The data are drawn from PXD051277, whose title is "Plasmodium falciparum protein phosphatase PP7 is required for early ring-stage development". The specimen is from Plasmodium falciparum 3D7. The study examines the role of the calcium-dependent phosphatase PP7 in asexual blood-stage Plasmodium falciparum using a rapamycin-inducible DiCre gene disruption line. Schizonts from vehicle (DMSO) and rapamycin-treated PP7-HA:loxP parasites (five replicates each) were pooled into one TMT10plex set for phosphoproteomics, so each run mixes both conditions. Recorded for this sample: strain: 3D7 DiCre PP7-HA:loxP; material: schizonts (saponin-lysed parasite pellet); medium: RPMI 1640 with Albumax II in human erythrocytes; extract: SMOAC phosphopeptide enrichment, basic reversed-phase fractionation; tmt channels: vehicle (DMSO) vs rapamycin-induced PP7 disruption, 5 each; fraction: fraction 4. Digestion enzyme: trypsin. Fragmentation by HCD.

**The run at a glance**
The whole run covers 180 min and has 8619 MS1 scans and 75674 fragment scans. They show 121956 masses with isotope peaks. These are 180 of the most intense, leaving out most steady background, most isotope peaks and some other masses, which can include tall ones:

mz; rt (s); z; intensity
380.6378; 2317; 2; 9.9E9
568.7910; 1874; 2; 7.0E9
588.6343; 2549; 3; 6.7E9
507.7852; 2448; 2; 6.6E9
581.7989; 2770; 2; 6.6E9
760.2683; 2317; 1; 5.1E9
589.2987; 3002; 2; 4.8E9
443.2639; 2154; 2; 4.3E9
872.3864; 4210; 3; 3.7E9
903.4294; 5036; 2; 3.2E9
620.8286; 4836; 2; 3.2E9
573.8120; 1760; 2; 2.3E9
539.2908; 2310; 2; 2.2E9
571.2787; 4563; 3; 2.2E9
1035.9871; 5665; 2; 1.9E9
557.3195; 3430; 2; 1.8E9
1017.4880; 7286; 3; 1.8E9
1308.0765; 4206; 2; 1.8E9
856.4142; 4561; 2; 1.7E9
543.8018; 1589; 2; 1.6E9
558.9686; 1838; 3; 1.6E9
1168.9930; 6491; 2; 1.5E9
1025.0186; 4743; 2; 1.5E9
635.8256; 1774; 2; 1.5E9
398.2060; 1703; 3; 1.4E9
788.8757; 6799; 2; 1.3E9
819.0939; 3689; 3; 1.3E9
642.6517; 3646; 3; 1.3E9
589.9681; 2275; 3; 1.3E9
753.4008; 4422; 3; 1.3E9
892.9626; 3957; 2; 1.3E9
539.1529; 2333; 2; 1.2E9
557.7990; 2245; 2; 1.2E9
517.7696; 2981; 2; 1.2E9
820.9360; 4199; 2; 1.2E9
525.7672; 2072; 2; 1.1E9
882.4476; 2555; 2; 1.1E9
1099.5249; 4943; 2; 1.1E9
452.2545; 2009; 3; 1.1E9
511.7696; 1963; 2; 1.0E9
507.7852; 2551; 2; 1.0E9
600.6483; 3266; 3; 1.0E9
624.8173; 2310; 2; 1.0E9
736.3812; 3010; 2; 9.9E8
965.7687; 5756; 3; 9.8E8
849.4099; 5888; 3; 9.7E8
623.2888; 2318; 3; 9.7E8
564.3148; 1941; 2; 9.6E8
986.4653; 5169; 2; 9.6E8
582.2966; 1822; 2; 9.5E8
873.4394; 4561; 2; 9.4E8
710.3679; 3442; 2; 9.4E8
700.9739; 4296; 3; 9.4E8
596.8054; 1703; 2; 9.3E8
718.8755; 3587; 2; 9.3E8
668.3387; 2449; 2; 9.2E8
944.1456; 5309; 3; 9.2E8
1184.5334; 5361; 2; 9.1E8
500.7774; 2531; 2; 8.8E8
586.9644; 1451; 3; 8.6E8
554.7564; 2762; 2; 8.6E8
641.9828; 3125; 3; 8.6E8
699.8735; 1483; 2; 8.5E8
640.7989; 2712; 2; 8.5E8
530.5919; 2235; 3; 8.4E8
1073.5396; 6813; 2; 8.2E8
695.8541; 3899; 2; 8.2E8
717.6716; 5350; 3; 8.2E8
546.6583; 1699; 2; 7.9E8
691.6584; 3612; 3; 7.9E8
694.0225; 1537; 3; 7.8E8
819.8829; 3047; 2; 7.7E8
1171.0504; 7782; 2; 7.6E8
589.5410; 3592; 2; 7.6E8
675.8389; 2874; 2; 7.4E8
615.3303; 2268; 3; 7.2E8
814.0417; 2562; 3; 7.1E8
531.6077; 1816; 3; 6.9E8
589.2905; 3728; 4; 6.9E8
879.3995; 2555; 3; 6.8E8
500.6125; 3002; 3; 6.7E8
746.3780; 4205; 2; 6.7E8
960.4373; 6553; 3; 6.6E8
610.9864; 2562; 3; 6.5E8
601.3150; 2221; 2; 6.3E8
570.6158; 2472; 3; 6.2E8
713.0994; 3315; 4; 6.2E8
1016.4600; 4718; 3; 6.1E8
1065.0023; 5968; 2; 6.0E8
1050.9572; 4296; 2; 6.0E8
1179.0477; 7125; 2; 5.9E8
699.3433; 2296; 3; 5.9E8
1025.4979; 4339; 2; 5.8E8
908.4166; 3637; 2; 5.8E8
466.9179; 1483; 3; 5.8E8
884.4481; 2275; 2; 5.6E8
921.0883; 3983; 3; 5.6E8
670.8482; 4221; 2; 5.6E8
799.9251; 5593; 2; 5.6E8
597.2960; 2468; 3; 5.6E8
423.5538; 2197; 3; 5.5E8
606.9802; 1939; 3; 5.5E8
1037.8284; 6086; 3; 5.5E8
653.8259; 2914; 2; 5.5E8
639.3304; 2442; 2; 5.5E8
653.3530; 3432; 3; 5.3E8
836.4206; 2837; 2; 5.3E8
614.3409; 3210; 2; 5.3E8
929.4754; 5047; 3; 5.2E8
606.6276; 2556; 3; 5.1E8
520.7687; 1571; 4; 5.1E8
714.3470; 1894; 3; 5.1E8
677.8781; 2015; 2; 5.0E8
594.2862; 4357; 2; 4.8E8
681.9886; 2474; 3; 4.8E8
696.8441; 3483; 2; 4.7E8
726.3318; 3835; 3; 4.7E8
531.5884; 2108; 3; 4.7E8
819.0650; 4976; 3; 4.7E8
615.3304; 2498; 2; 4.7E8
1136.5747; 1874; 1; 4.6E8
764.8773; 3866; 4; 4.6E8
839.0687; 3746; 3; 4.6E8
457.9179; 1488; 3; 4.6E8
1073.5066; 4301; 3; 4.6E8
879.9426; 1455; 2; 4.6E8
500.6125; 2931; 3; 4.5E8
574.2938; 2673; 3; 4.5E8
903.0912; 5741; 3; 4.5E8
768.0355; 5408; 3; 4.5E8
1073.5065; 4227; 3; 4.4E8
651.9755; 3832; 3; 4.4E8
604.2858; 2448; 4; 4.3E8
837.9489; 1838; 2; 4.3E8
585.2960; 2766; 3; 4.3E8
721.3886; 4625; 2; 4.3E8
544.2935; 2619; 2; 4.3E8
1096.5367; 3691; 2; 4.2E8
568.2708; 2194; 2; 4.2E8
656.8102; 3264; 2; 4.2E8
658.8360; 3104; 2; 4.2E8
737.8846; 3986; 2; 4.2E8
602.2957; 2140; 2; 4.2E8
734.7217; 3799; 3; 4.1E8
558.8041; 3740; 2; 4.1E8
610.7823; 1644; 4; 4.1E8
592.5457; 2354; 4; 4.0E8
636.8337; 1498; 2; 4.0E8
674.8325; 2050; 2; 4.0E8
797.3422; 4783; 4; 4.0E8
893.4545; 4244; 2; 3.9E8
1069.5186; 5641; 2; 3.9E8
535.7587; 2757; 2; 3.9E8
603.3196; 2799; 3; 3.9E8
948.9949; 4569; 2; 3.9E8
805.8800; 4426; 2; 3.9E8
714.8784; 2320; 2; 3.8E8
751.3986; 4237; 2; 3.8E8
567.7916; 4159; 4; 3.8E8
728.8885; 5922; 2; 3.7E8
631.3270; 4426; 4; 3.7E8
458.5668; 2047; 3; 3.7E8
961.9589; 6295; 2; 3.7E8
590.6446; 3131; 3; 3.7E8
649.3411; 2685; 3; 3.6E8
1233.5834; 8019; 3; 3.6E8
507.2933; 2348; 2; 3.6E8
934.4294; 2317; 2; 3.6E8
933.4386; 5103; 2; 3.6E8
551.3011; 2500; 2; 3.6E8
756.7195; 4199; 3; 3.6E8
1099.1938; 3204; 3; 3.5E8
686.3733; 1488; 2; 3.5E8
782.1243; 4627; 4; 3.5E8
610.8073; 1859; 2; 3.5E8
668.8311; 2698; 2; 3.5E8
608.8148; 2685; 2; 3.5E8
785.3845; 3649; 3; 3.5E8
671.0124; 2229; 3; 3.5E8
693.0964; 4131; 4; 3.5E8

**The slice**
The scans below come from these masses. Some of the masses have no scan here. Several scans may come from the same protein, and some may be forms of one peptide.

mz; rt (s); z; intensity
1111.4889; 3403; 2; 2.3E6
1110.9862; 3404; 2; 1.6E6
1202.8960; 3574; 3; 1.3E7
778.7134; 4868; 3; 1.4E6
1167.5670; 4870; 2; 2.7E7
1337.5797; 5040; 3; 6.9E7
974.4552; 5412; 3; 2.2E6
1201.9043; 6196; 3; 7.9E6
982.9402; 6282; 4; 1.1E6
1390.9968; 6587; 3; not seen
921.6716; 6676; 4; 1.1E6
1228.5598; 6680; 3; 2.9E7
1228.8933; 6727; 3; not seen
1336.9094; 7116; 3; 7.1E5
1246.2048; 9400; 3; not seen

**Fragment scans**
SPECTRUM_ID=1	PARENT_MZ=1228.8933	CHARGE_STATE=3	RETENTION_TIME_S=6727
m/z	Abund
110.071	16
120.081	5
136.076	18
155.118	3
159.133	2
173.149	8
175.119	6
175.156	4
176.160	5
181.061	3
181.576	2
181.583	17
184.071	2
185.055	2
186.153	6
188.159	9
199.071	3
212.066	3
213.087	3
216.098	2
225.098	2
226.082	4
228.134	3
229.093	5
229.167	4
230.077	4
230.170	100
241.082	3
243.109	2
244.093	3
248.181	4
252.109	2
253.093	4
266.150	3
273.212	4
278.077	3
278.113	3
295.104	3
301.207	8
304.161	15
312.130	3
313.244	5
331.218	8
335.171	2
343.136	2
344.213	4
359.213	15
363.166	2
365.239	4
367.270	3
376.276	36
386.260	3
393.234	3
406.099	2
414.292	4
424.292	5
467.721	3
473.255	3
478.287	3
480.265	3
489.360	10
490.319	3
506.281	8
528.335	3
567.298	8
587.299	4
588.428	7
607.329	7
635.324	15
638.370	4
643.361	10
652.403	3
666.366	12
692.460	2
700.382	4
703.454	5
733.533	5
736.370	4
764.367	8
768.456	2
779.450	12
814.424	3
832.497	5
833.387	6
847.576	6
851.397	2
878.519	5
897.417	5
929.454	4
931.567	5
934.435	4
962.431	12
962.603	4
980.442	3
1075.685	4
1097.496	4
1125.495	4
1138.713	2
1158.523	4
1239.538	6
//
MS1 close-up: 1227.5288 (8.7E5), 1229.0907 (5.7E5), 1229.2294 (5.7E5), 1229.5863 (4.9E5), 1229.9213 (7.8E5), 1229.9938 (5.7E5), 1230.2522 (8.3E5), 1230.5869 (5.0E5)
Call: (tmt)-EFEESEYNQS(ph)IY(ph)NENDDIIDNK(tmt)K(tmt) with an M+1 precursor
Reliability: toss-up
Competing matches: (tmt)-EFEES(ph)EYNQS(ph)IYNENDDIIDNK(tmt)K(tmt) with an M+1 precursor, long shot; (tmt)-EFEES(ph)EYNQSIY(ph)NENDDIIDNK(tmt)K(tmt) with an M+1 precursor, long shot; (tmt)-EFEESEY(ph)NQS(ph)IYNENDDIIDNK(tmt)K(tmt) with an M+1 precursor, long shot
Protein: Uncharacterized protein (PF3D7_1122400, Q8IIE2)
Peak annotations for the first candidate: 120.081 (imm F) | 136.076 (imm Y) | 230.170 (cleaved tag) | 331.218 (a1) | 359.213 (b1) | 367.270 (y2++) | 376.276 (y1) | 424.292 (y3++) | 478.287 (a2) | 506.281 (b2) | 607.329 (a3) | 635.324 (b3) | 652.403 (y7++) | 733.533 (y2) | 736.370 (a4) | 764.367 (b4) | 833.387 (b5-H2O) | 847.576 (y3) | 851.397 (b5) | 962.431 (b6-H2O) | 962.603 (y4) | 980.442 (b6) | 1075.685 (y5) | 1125.495 (b7-H2O) | 1239.538 (b8-H2O)

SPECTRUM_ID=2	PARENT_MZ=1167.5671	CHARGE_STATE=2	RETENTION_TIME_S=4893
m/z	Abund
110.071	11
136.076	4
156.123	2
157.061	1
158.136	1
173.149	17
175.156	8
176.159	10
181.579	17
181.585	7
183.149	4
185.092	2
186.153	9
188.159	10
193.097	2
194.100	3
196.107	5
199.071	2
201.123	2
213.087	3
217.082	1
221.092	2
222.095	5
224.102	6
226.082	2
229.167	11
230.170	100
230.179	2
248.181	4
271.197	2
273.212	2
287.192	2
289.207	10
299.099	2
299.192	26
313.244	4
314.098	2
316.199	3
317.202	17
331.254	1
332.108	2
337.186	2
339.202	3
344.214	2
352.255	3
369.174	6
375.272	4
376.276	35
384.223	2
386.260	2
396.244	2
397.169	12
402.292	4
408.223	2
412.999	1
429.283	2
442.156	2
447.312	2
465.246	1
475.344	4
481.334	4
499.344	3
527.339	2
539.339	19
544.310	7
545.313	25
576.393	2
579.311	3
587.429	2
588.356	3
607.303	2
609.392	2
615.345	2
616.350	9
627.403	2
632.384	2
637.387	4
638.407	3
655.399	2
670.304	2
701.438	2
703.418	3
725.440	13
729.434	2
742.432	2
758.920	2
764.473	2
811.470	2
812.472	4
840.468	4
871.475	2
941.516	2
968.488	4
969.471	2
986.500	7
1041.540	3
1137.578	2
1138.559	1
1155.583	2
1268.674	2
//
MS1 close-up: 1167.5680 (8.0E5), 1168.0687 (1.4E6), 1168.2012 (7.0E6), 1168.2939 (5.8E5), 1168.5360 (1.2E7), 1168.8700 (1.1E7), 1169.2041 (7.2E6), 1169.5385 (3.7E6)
Call: (tmt)-SPLQS(ph)EDINSNDSVYK(tmt)
Reliability: long shot
Competing matches: (tmt)-SPLQSEDINS(ph)NDSVYK(tmt), long shot; (tmt)-S(ph)PLQSEDINSNDSVYK(tmt), long shot
Protein: Uncharacterized protein (PF3D7_1122400, Q8IIE2)
Peak annotations for the first candidate: 136.076 (imm Y) | 230.170 (cleaved tag) | 289.207 (a1) | 317.202 (b1) | 339.202 (int(PLQ)) | 376.276 (y1) | 386.260 (a2) | 396.244 (b2-H2O) | 499.344 (a3) | 527.339 (b3) | 539.339 (y2) | 627.403 (a4) | 637.387 (b4-H2O) | 638.407 (y3) | 655.399 (b4) | 725.440 (y4) | 840.468 (y5) | 968.488 (b7-H3PO4) | 1041.540 (y7) | 1137.578 (y8-H2O) | 1138.559 (y8-NH3) | 1155.583 (y8) | 1268.674 (y9)

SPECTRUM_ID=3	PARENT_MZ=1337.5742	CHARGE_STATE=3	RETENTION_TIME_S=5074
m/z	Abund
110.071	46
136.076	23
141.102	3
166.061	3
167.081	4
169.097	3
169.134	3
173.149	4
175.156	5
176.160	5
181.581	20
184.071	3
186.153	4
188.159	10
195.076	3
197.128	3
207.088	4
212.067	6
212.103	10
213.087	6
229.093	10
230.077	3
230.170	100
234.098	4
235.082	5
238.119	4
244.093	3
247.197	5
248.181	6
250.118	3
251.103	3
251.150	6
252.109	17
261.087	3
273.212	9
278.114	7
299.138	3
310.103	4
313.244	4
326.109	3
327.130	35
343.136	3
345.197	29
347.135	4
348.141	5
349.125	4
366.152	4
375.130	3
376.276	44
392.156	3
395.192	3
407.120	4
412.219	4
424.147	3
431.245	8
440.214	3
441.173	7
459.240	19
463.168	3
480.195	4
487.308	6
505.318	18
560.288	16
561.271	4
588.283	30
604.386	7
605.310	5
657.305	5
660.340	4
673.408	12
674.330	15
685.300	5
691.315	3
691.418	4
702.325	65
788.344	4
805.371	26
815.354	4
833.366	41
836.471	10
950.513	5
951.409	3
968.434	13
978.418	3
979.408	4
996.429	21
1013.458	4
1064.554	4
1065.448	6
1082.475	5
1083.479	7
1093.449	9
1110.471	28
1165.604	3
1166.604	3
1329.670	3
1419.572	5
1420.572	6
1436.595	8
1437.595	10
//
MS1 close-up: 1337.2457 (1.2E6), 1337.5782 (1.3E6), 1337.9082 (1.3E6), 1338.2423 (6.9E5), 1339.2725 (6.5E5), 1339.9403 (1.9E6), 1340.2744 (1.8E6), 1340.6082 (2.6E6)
Call: (tmt)-DNTNYMMK(tmt)EM(ox)NVIY(ph)S(ph)NT(ph)C(cam)NPNDGTIK(tmt)
Reliability: long shot
Competing matches: (tmt)-DNTNYMMK(tmt)EM(ox)NVIYS(ph)NT(ph)C(cam)NPNDGT(ph)IK(tmt), long shot; (tmt)-DNTNYMMK(tmt)EM(ox)NVIY(ph)SNT(ph)C(cam)NPNDGT(ph)IK(tmt), long shot; (tmt)-DNTNYMMK(tmt)EM(ox)NVIY(ph)S(ph)NTC(cam)NPNDGT(ph)IK(tmt), long shot
Protein: Uncharacterized protein (PF3D7_1321300, Q8IEA1), if the peptide is right
Peak annotations for the first candidate: 136.076 (imm Y) | 230.170 (cleaved tag) | 345.197 (b1) | 376.276 (y1) | 431.245 (a2) | 459.240 (b2) | 560.288 (b3) | 657.305 (b4-NH3) | 674.330 (b4) | 951.409 (b6-NH3) | 968.434 (b6)

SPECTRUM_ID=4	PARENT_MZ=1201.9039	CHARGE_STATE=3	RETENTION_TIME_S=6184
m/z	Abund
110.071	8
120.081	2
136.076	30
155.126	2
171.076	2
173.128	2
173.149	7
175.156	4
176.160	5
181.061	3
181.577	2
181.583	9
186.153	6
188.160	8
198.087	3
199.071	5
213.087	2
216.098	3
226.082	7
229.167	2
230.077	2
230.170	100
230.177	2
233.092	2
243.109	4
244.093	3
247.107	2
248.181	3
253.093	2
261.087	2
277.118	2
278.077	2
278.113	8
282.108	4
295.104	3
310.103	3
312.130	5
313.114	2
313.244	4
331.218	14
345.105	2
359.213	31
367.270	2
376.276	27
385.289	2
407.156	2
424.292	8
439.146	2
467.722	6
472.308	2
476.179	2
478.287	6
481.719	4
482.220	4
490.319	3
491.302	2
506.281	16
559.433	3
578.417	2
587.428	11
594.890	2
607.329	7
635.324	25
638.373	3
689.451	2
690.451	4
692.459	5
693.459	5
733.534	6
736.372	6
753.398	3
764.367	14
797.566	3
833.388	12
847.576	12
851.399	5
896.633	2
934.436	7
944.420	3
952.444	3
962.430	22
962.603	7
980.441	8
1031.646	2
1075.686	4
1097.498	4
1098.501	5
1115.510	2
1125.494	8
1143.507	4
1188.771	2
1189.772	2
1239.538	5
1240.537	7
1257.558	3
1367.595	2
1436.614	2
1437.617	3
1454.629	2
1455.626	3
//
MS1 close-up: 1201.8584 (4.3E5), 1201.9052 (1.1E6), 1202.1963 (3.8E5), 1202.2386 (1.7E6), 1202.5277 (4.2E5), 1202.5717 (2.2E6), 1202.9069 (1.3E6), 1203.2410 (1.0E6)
Call: (tmt)-EFEESEYNQS(ph)IYNENDDIIDNK(tmt)K(tmt)
Reliability: likely
Competing matches: (tmt)-EFEESEYNQSIY(ph)NENDDIIDNK(tmt)K(tmt), long shot
Protein: Uncharacterized protein (PF3D7_1122400, Q8IIE2)
Peak annotations for the first candidate: 120.081 (imm F) | 136.076 (imm Y) | 216.098 (int(NE-CO)) | 226.082 (int(NE-H2O)) | 230.077 (int(ND)) | 230.170 (cleaved tag) | 243.109 (int(NQ)) | 244.093 (int(NE)) | 277.118 (int(FE)) | 278.113 (int(YN)) | 331.218 (a1) | 345.105 (int(NDD)) | 359.213 (b1) | 367.270 (y2++) | 376.276 (y1) | 407.156 (int(EYN)) | 424.292 (y3++) | 472.308 (int(NK(tmt))) | 478.287 (a2) | 506.281 (b2) | 594.890 (y6++) | 607.329 (a3) | 635.324 (b3) | 733.534 (y2) | 736.372 (a4) | 764.367 (b4) | 833.388 (b5-H2O) | 847.576 (y3) | 851.399 (b5) | 952.444 (a6) | 962.430 (b6-H2O) | 962.603 (y4) | 980.441 (b6) | 1075.686 (y5) | 1115.510 (a7) | 1125.494 (b7-H2O) | 1143.507 (b7) | 1188.771 (y6) | 1189.772 (y6 13C) | 1239.538 (b8-H2O) | 1240.537 (b8-H2O 13C) | 1257.558 (b8) | 1367.595 (b9-H2O) | 1454.629 (b10-H3PO4) | 1455.626 (b10-H3PO4 13C)

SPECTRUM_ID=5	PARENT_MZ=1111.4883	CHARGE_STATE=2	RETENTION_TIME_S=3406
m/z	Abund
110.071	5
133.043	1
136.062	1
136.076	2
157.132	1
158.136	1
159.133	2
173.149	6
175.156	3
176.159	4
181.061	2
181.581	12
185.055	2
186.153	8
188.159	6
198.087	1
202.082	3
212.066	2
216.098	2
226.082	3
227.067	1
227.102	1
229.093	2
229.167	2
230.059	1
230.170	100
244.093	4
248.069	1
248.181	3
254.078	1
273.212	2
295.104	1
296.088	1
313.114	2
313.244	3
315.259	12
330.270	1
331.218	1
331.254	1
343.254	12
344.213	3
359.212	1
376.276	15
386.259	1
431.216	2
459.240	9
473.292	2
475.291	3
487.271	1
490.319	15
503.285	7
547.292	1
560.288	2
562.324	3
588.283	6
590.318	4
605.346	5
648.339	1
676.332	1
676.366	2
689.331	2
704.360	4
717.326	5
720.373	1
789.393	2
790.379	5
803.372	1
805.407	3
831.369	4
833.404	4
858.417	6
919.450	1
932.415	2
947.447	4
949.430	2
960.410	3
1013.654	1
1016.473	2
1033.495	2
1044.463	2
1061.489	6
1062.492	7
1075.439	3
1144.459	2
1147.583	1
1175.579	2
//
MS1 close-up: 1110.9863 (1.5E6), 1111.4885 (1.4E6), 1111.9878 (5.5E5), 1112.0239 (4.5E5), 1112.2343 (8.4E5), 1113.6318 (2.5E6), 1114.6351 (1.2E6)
Call: (tmt)-IC(cam)SNENNIC(cam)S(ph)DDNK(tmt) with an M+1 precursor
Reliability: near certain
Protein: Uncharacterized protein (PF3D7_1321300, Q8IEA1)
Peak annotations: 133.043 (imm C(cam)) | 230.170 (cleaved tag) | 315.259 (a1) | 343.254 (b1) | 376.276 (y1) | 473.292 (y2-NH3) | 475.291 (a2) | 490.319 (y2) | 503.285 (b2) | 562.324 (a3) | 590.318 (b3) | 605.346 (y3) | 676.366 (a4) | 704.360 (b4) | 720.373 (y4) | 789.393 (y5-H3PO4) | 805.407 (a5) | 833.404 (b5) | 919.450 (a6) | 947.447 (b6) | 949.430 (y6-H3PO4) | 1033.495 (a7) | 1044.463 (b7-NH3) | 1061.489 (b7) | 1062.492 (b7 13C)

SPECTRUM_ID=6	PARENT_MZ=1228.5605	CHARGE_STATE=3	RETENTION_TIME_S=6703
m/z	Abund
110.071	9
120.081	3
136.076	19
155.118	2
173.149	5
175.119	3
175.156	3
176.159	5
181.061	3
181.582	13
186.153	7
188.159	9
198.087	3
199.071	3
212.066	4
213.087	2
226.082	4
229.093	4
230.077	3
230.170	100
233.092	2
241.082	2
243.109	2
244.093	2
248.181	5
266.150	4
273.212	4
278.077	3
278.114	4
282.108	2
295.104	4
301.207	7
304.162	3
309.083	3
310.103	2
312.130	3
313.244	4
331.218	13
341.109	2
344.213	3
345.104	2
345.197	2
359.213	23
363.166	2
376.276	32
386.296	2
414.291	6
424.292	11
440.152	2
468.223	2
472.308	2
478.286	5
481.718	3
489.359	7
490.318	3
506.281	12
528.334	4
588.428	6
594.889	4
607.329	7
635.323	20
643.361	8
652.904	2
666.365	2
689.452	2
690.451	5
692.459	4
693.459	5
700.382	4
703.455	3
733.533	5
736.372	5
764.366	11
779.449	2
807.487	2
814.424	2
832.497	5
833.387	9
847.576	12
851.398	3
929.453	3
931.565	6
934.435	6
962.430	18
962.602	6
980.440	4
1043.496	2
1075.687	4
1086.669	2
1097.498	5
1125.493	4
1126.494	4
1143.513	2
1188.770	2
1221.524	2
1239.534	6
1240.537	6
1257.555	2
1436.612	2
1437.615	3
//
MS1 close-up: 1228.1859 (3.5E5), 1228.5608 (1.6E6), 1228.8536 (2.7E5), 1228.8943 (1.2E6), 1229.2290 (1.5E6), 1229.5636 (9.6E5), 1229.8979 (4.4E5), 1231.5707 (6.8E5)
Call: (tmt)-EFEESEYNQS(ph)IY(ph)NENDDIIDNK(tmt)K(tmt)
Reliability: near certain
Protein: Uncharacterized protein (PF3D7_1122400, Q8IIE2)
Peak annotations: 120.081 (imm F) | 136.076 (imm Y) | 230.170 (cleaved tag) | 331.218 (a1) | 345.104 (int(NDD)) | 359.213 (b1) | 376.276 (y1) | 424.292 (y3++) | 478.286 (a2) | 506.281 (b2) | 594.889 (y6++) | 607.329 (a3) | 635.323 (b3) | 733.533 (y2) | 736.372 (a4) | 764.366 (b4) | 833.387 (b5-H2O) | 847.576 (y3) | 851.398 (b5) | 962.430 (b6-H2O) | 962.602 (y4) | 980.440 (b6) | 1075.687 (y5) | 1125.493 (b7-H2O) | 1126.494 (b7-H2O 13C) | 1143.513 (b7) | 1188.770 (y6) | 1239.534 (b8-H2O) | 1240.537 (b8-H2O 13C) | 1257.555 (b8)

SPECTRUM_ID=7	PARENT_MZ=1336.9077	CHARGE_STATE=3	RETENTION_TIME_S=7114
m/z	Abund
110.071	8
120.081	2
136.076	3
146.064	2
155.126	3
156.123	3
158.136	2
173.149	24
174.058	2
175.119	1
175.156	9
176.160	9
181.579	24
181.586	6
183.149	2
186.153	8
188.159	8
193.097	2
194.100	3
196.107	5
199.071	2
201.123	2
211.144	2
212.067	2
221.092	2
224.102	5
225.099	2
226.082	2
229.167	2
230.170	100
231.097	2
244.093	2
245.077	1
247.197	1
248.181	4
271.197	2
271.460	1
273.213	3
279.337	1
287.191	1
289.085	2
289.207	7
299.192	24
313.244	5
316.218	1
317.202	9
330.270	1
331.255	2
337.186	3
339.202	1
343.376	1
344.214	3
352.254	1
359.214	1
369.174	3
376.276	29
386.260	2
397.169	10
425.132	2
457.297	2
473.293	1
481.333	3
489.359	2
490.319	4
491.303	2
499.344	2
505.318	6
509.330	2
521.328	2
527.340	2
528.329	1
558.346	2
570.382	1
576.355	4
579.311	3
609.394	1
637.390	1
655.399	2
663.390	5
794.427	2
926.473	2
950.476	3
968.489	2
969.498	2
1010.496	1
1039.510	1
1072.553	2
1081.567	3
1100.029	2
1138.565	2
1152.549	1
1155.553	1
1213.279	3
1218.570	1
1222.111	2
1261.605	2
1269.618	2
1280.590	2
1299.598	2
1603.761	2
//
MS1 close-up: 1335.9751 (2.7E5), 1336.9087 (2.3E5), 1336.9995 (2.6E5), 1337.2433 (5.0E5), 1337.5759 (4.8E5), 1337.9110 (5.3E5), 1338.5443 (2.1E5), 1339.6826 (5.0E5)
Call: (tmt)-SPLQS(ph)EDINS(ph)NDS(ph)VY(ph)K(tmt)REENMMSAEK(tmt)
Reliability: toss-up
Competing matches: (tmt)-S(ph)PLQSEDINS(ph)NDS(ph)VY(ph)K(tmt)REENMMSAEK(tmt), long shot
Protein: Uncharacterized protein (PF3D7_1122400, Q8IIE2)
Peak annotations for the first candidate: 136.076 (imm Y) | 230.170 (cleaved tag) | 289.207 (a1) | 317.202 (b1) | 376.276 (y1) | 386.260 (a2) | 499.344 (a3) | 505.318 (y2) | 509.330 (b3-H2O) | 527.340 (b3) | 558.346 (y3-H2O) | 576.355 (y3) | 637.390 (b4-H2O) | 655.399 (b4) | 663.390 (y4) | 794.427 (y5) | 968.489 (b7-H3PO4) | 969.498 (b7-H3PO4 13C) | 1039.510 (y7) | 1081.567 (b8-H3PO4)

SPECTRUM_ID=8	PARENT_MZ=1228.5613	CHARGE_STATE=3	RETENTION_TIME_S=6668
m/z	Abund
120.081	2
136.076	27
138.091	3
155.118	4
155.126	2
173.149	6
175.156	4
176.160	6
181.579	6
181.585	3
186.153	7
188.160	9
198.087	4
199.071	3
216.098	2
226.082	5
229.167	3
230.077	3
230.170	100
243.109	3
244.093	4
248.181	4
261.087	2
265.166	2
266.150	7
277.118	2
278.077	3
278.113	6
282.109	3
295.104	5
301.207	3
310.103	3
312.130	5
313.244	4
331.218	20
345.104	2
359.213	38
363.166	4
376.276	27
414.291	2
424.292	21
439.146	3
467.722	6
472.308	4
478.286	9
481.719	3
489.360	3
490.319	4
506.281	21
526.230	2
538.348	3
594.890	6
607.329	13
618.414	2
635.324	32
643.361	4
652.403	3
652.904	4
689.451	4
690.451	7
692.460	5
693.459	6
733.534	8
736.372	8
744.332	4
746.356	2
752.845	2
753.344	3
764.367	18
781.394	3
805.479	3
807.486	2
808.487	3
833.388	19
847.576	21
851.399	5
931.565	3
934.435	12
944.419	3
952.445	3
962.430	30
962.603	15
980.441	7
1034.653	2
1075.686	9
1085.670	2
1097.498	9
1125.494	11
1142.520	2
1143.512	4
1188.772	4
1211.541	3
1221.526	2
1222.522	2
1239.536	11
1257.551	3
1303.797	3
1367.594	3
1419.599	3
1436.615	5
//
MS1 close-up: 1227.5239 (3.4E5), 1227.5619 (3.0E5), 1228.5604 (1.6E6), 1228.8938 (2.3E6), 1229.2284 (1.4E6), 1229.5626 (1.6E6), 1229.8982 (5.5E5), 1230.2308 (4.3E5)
The same precursor as scan 6. Recurring here: that scan's y1, y2, y3, y3++, y4, y5, y6 and y6++.
Call: (tmt)-EFEESEYNQS(ph)IY(ph)NENDDIIDNK(tmt)K(tmt)
Reliability: near certain
Protein: Uncharacterized protein (PF3D7_1122400, Q8IIE2)
Peak annotations: 120.081 (imm F) | 136.076 (imm Y) | 216.098 (int(NE-CO)) | 226.082 (int(NE-H2O)) | 230.077 (int(ND)) | 230.170 (cleaved tag) | 243.109 (int(NQ)) | 244.093 (int(NE)) | 277.118 (int(FE)) | 278.113 (int(YN)) | 331.218 (a1) | 345.104 (int(NDD)) | 359.213 (b1) | 376.276 (y1) | 424.292 (y3++) | 472.308 (int(NK(tmt))) | 478.286 (a2) | 506.281 (b2) | 538.348 (y5++) | 594.890 (y6++) | 607.329 (a3) | 635.324 (b3) | 652.403 (y7++) | 652.904 (y7++ 13C) | 733.534 (y2) | 736.372 (a4) | 746.356 (b4-H2O) | 764.367 (b4) | 833.388 (b5-H2O) | 847.576 (y3) | 851.399 (b5) | 952.445 (a6) | 962.430 (b6-H2O) | 962.603 (y4) | 980.441 (b6) | 1075.686 (y5) | 1125.494 (b7-H2O) | 1143.512 (b7) | 1188.772 (y6) | 1239.536 (b8-H2O) | 1257.551 (b8) | 1303.797 (y7) | 1367.594 (b9-H2O)

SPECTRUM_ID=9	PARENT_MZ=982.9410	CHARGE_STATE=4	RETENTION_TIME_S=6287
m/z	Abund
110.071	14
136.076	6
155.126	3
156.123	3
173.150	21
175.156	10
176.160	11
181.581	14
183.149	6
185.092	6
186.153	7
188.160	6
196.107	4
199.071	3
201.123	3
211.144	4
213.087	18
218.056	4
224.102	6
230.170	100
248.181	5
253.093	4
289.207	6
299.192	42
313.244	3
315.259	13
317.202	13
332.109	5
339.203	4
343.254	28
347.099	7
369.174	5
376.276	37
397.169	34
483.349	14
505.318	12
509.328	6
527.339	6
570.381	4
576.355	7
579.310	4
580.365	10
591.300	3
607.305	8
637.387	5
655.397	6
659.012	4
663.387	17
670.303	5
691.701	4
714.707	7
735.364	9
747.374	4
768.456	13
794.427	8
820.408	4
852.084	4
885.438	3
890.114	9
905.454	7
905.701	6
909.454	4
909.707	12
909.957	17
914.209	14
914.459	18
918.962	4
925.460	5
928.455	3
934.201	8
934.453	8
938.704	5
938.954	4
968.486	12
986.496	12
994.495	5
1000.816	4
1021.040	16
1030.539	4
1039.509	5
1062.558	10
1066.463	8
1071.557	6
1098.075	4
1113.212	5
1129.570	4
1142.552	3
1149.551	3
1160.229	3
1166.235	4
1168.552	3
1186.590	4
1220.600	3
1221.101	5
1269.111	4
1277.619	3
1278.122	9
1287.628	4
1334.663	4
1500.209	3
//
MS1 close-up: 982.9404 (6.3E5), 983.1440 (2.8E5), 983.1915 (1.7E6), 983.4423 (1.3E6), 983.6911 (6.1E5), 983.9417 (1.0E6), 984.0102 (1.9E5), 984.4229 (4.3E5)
Call: no reliable match

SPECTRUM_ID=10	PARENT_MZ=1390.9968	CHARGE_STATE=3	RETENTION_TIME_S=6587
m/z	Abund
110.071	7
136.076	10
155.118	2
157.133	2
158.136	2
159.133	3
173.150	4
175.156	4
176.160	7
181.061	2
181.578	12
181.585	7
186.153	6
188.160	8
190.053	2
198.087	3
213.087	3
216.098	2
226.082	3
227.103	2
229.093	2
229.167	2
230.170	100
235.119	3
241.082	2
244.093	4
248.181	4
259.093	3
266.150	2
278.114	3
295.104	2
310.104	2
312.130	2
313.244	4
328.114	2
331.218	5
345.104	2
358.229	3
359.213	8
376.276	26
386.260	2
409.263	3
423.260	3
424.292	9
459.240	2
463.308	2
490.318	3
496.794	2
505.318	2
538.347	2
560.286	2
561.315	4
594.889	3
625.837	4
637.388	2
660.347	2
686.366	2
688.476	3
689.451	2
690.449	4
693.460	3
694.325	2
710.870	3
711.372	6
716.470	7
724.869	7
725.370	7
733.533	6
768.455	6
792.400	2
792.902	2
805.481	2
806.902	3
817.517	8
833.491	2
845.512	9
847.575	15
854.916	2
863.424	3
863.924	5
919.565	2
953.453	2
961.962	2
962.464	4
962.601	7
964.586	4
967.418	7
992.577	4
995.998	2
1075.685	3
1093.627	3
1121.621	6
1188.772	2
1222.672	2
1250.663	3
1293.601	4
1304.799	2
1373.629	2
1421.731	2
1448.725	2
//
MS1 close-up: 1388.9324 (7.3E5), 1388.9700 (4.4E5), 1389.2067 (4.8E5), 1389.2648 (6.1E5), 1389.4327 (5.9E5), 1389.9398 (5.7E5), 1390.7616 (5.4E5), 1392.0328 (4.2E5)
Call: (tmt)-EK(tmt)EFEES(ph)EYNQS(ph)IYNENDDIIDNK(tmt)K(tmt) with an M+1 precursor
Reliability: toss-up
Competing matches: (tmt)-EK(tmt)EFEES(ph)EYNQSIY(ph)NENDDIIDNK(tmt)K(tmt) with an M+1 precursor, toss-up; (tmt)-EK(tmt)EFEES(ph)EY(ph)NQSIYNENDDIIDNK(tmt)K(tmt) with an M+1 precursor, long shot
Protein: Uncharacterized protein (PF3D7_1122400, Q8IIE2)
Peak annotations for the first candidate: 136.076 (imm Y) | 230.170 (cleaved tag) | 331.218 (a1) | 345.104 (int(NDD)) | 359.213 (b1) | 376.276 (y1) | 423.260 (b3++) | 424.292 (y3++) | 496.794 (b4++) | 538.347 (y5++) | 561.315 (b5++) | 594.889 (y6++) | 625.837 (b6++) | 660.347 (b7-H3PO4++) | 688.476 (a2) | 716.470 (b2) | 724.869 (b8-H3PO4++) | 725.370 (b8-H3PO4++ 13C) | 733.533 (y2) | 817.517 (a3) | 845.512 (b3) | 847.575 (y3) | 863.424 (b10-H3PO4++) | 863.924 (b10-H3PO4++ 13C) | 962.601 (y4) | 964.586 (a4) | 992.577 (b4) | 1075.685 (y5) | 1093.627 (a5) | 1121.621 (b5) | 1188.772 (y6) | 1222.672 (a6) | 1250.663 (b6) | 1448.725 (b8-H3PO4)

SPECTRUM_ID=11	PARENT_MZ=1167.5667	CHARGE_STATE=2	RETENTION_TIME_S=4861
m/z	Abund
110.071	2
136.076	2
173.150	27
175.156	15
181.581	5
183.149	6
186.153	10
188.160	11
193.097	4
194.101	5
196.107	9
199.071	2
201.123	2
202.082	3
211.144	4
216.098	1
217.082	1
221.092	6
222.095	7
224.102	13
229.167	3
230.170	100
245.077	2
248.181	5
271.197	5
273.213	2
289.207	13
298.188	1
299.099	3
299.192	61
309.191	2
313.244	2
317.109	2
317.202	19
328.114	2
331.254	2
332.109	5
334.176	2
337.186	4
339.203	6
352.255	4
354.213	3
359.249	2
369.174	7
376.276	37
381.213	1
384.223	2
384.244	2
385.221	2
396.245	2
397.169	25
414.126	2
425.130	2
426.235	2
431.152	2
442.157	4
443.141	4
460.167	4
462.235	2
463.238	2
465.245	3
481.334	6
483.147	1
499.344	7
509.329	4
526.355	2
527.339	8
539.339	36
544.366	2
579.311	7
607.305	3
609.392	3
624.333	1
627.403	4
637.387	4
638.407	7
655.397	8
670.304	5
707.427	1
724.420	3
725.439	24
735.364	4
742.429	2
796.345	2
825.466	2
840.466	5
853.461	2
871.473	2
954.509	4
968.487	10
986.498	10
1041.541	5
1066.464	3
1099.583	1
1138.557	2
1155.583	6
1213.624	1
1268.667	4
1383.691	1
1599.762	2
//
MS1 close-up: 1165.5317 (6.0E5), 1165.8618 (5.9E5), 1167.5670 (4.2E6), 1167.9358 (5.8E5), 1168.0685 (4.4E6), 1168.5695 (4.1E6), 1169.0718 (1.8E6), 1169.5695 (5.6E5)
Call: (tmt)-S(ph)PLQSEDINSNDSVYK(tmt)
Reliability: near certain
Protein: Uncharacterized protein (PF3D7_1122400, Q8IIE2)
Peak annotations: 136.076 (imm Y) | 230.170 (cleaved tag) | 299.099 (int(SND-H2O)) | 317.109 (int(SND)) | 332.109 (int(SED)) | 339.203 (int(PLQ)) | 359.249 (y1-NH3) | 369.174 (a1) | 376.276 (y1) | 396.245 (b2-H3PO4) | 397.169 (b1) | 426.235 (int(PLQS)) | 431.152 (int(NSND)) | 460.167 (int(QSED)) | 509.329 (b3-H3PO4) | 539.339 (y2) | 579.311 (a3) | 607.305 (b3) | 637.387 (b4-H3PO4) | 638.407 (y3) | 670.304 (int(PLQSED)) | 707.427 (y4-H2O) | 724.420 (b5-H3PO4) | 725.439 (y4) | 735.364 (b4) | 840.466 (y5) | 853.461 (b6-H3PO4) | 954.509 (y6) | 968.487 (b7-H3PO4) | 1041.541 (y7) | 1066.464 (b7) | 1138.557 (y8-NH3) | 1155.583 (y8) | 1268.667 (y9) | 1383.691 (y10) | 1599.762 (y12)

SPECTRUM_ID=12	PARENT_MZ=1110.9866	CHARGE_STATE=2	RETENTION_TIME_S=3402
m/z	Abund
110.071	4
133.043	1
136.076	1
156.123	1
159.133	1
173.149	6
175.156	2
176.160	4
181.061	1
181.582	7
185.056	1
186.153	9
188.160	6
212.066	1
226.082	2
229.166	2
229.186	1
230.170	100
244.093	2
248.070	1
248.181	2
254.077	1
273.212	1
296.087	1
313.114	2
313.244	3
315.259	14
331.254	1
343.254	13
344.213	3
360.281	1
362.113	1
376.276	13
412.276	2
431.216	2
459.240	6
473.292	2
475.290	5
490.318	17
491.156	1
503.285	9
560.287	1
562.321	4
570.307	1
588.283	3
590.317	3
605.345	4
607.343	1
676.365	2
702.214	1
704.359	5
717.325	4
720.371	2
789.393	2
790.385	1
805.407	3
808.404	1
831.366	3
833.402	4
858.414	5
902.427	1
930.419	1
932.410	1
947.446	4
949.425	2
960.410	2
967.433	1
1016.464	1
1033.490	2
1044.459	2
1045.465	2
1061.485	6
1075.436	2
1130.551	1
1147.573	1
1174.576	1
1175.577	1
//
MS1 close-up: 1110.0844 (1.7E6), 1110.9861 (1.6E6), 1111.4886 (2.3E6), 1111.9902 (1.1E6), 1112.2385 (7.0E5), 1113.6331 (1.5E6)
Call: (tmt)-IC(cam)SNENNIC(cam)S(ph)DDNK(tmt)
Reliability: near certain
Protein: Uncharacterized protein (PF3D7_1321300, Q8IEA1)
Peak annotations: 133.043 (imm C(cam)) | 230.170 (cleaved tag) | 315.259 (a1) | 343.254 (b1) | 362.113 (int(C(cam)SN)) | 376.276 (y1) | 473.292 (y2-NH3) | 475.290 (a2) | 490.318 (y2) | 491.156 (int(C(cam)SNE)) | 503.285 (b2) | 562.321 (a3) | 590.317 (b3) | 605.345 (y3) | 676.365 (a4) | 704.359 (b4) | 720.371 (y4) | 789.393 (y5-H3PO4) | 805.407 (a5) | 833.402 (b5) | 930.419 (b6-NH3) | 947.446 (b6) | 949.425 (y6-H3PO4) | 1033.490 (a7) | 1044.459 (b7-NH3) | 1061.485 (b7) | 1174.576 (b8) | 1175.577 (b8 13C)

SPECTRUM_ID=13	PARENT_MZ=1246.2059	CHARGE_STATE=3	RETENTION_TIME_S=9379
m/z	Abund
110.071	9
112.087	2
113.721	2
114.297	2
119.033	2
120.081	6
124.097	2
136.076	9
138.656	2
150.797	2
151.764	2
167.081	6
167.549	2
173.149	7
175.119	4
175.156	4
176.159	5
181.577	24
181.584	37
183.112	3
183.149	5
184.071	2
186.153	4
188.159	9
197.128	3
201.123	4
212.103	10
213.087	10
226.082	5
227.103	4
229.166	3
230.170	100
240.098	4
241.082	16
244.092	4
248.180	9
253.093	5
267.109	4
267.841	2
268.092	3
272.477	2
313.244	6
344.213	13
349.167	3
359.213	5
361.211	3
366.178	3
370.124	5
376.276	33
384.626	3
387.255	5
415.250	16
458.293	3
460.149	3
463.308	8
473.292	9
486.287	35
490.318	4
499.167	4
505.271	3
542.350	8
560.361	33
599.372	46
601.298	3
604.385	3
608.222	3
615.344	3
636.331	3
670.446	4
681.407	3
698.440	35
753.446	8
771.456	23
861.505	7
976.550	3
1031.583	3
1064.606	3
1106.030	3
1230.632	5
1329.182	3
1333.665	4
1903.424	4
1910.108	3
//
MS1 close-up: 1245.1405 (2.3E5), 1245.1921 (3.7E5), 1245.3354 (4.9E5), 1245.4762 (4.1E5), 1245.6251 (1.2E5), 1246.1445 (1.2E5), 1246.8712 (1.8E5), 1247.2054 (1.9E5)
Call: not identified

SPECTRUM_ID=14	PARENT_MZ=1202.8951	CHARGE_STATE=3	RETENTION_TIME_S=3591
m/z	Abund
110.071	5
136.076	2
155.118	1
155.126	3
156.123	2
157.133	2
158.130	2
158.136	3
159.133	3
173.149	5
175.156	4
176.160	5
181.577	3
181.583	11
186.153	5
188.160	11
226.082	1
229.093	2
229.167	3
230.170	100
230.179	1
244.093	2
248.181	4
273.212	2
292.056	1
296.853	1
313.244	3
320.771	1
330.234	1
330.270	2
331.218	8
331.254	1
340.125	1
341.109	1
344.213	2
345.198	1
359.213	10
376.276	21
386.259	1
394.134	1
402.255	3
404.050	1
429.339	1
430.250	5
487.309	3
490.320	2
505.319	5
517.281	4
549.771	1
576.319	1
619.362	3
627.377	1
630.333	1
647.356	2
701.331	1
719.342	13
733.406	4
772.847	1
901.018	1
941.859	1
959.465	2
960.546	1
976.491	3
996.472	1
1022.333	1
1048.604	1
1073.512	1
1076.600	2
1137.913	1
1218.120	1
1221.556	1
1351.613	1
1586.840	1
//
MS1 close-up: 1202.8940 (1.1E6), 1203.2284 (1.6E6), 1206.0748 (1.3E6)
Call: unassigned

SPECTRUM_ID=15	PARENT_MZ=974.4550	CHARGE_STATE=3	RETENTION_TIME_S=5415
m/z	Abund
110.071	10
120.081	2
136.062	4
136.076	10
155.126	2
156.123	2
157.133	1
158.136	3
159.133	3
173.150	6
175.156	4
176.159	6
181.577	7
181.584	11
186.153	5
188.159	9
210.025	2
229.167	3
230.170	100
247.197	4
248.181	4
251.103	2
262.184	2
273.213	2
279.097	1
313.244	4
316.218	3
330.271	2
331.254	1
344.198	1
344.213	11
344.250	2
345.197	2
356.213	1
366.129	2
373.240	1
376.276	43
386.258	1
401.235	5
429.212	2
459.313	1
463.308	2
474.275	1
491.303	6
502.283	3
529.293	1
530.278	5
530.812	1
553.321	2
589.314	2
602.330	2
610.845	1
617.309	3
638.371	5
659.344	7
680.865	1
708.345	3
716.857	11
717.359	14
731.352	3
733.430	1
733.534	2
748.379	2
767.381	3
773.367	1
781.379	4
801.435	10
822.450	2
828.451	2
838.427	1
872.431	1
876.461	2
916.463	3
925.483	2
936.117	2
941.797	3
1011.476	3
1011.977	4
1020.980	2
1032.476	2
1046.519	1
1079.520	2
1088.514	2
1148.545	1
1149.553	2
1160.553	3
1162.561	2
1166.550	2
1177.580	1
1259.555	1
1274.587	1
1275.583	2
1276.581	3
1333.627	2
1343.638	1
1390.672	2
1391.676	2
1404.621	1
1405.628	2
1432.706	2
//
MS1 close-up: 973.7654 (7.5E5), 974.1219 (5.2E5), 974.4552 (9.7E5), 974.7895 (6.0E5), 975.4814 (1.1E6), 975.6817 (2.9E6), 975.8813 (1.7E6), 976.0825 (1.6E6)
Call: (tmt)-NGESNK(tmt)NDDEIS(ph)YDYFDK(tmt) with an M+1 precursor
Reliability: near certain
Protein: Uncharacterized protein (PF3D7_1122400, Q8IIE2)
Peak annotations: 120.081 (imm F) | 136.076 (imm Y) | 230.170 (cleaved tag) | 316.218 (a1) | 344.213 (b1) | 373.240 (a2) | 376.276 (y1) | 401.235 (b2) | 474.275 (y2-NH3) | 491.303 (y2) | 502.283 (a3) | 530.278 (b3) | 589.314 (a4) | 617.309 (b4) | 638.371 (y3) | 659.344 (b8++) | 708.345 (b9-NH3++) | 716.857 (b9++) | 717.359 (b9++ 13C) | 731.352 (b5) | 781.379 (b10++) | 801.435 (y4) | 872.431 (b12-H3PO4++) | 916.463 (y5) | 1011.476 (b14-H3PO4++) | 1011.977 (b14-H3PO4++ 13C) | 1046.519 (y13-H3PO4++) | 1079.520 (y6) | 1148.545 (y7-H3PO4) | 1149.553 (y7-H3PO4 13C) | 1166.550 (b16-H3PO4++) | 1390.672 (y9-H3PO4) | 1391.676 (y9-H3PO4 13C) | 1432.706 (b9)

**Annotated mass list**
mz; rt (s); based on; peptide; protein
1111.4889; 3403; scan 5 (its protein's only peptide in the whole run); (tmt)-IC(cam)SNENNIC(cam)S(ph)DDNK(tmt) with an M+1 precursor; Uncharacterized protein (Q8IEA1) (rests on one peptide)
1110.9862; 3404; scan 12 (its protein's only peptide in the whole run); (tmt)-IC(cam)SNENNIC(cam)S(ph)DDNK(tmt); Uncharacterized protein (Q8IEA1) (rests on one peptide)
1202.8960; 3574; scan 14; unlabelled; -
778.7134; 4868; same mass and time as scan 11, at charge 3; (tmt)-S(ph)PLQSEDINSNDSVYK(tmt); Uncharacterized protein (Q8IIE2)
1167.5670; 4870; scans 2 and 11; (tmt)-S(ph)PLQSEDINSNDSVYK(tmt); Uncharacterized protein (Q8IIE2)
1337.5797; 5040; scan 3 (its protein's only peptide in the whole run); (tmt)-DNTNYMMK(tmt)EM(ox)NVIY(ph)S(ph)NT(ph)C(cam)NPNDGTIK(tmt) (only a guess); Uncharacterized protein (Q8IEA1), if the peptide is right (rests on one peptide)
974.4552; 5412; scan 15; (tmt)-NGESNK(tmt)NDDEIS(ph)YDYFDK(tmt) with an M+1 precursor; Uncharacterized protein (Q8IIE2)
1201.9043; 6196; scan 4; (tmt)-EFEESEYNQS(ph)IYNENDDIIDNK(tmt)K(tmt) (site uncertain); Uncharacterized protein (Q8IIE2)
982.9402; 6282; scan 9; unlabelled; -
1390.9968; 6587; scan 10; (tmt)-EK(tmt)EFEES(ph)EYNQS(ph)IYNENDDIIDNK(tmt)K(tmt) with an M+1 precursor (site uncertain); Uncharacterized protein (Q8IIE2)
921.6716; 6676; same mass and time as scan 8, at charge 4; (tmt)-EFEESEYNQS(ph)IY(ph)NENDDIIDNK(tmt)K(tmt); Uncharacterized protein (Q8IIE2)
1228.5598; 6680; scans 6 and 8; (tmt)-EFEESEYNQS(ph)IY(ph)NENDDIIDNK(tmt)K(tmt); Uncharacterized protein (Q8IIE2)
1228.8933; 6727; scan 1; (tmt)-EFEESEYNQS(ph)IY(ph)NENDDIIDNK(tmt)K(tmt) with an M+1 precursor (site uncertain); Uncharacterized protein (Q8IIE2)
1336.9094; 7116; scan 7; (tmt)-SPLQS(ph)EDINS(ph)NDS(ph)VY(ph)K(tmt)REENMMSAEK(tmt) (site uncertain); Uncharacterized protein (Q8IIE2)
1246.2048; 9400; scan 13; unlabelled; -

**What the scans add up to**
- Scans 1, 2, 4, 6, 7, 8, 10, 11 and 15: 5 peptides of Uncharacterized protein (PF3D7_1122400, Q8IIE2). These scans cover residues 32-56, 104-129 and 162-179 of its 851 residues.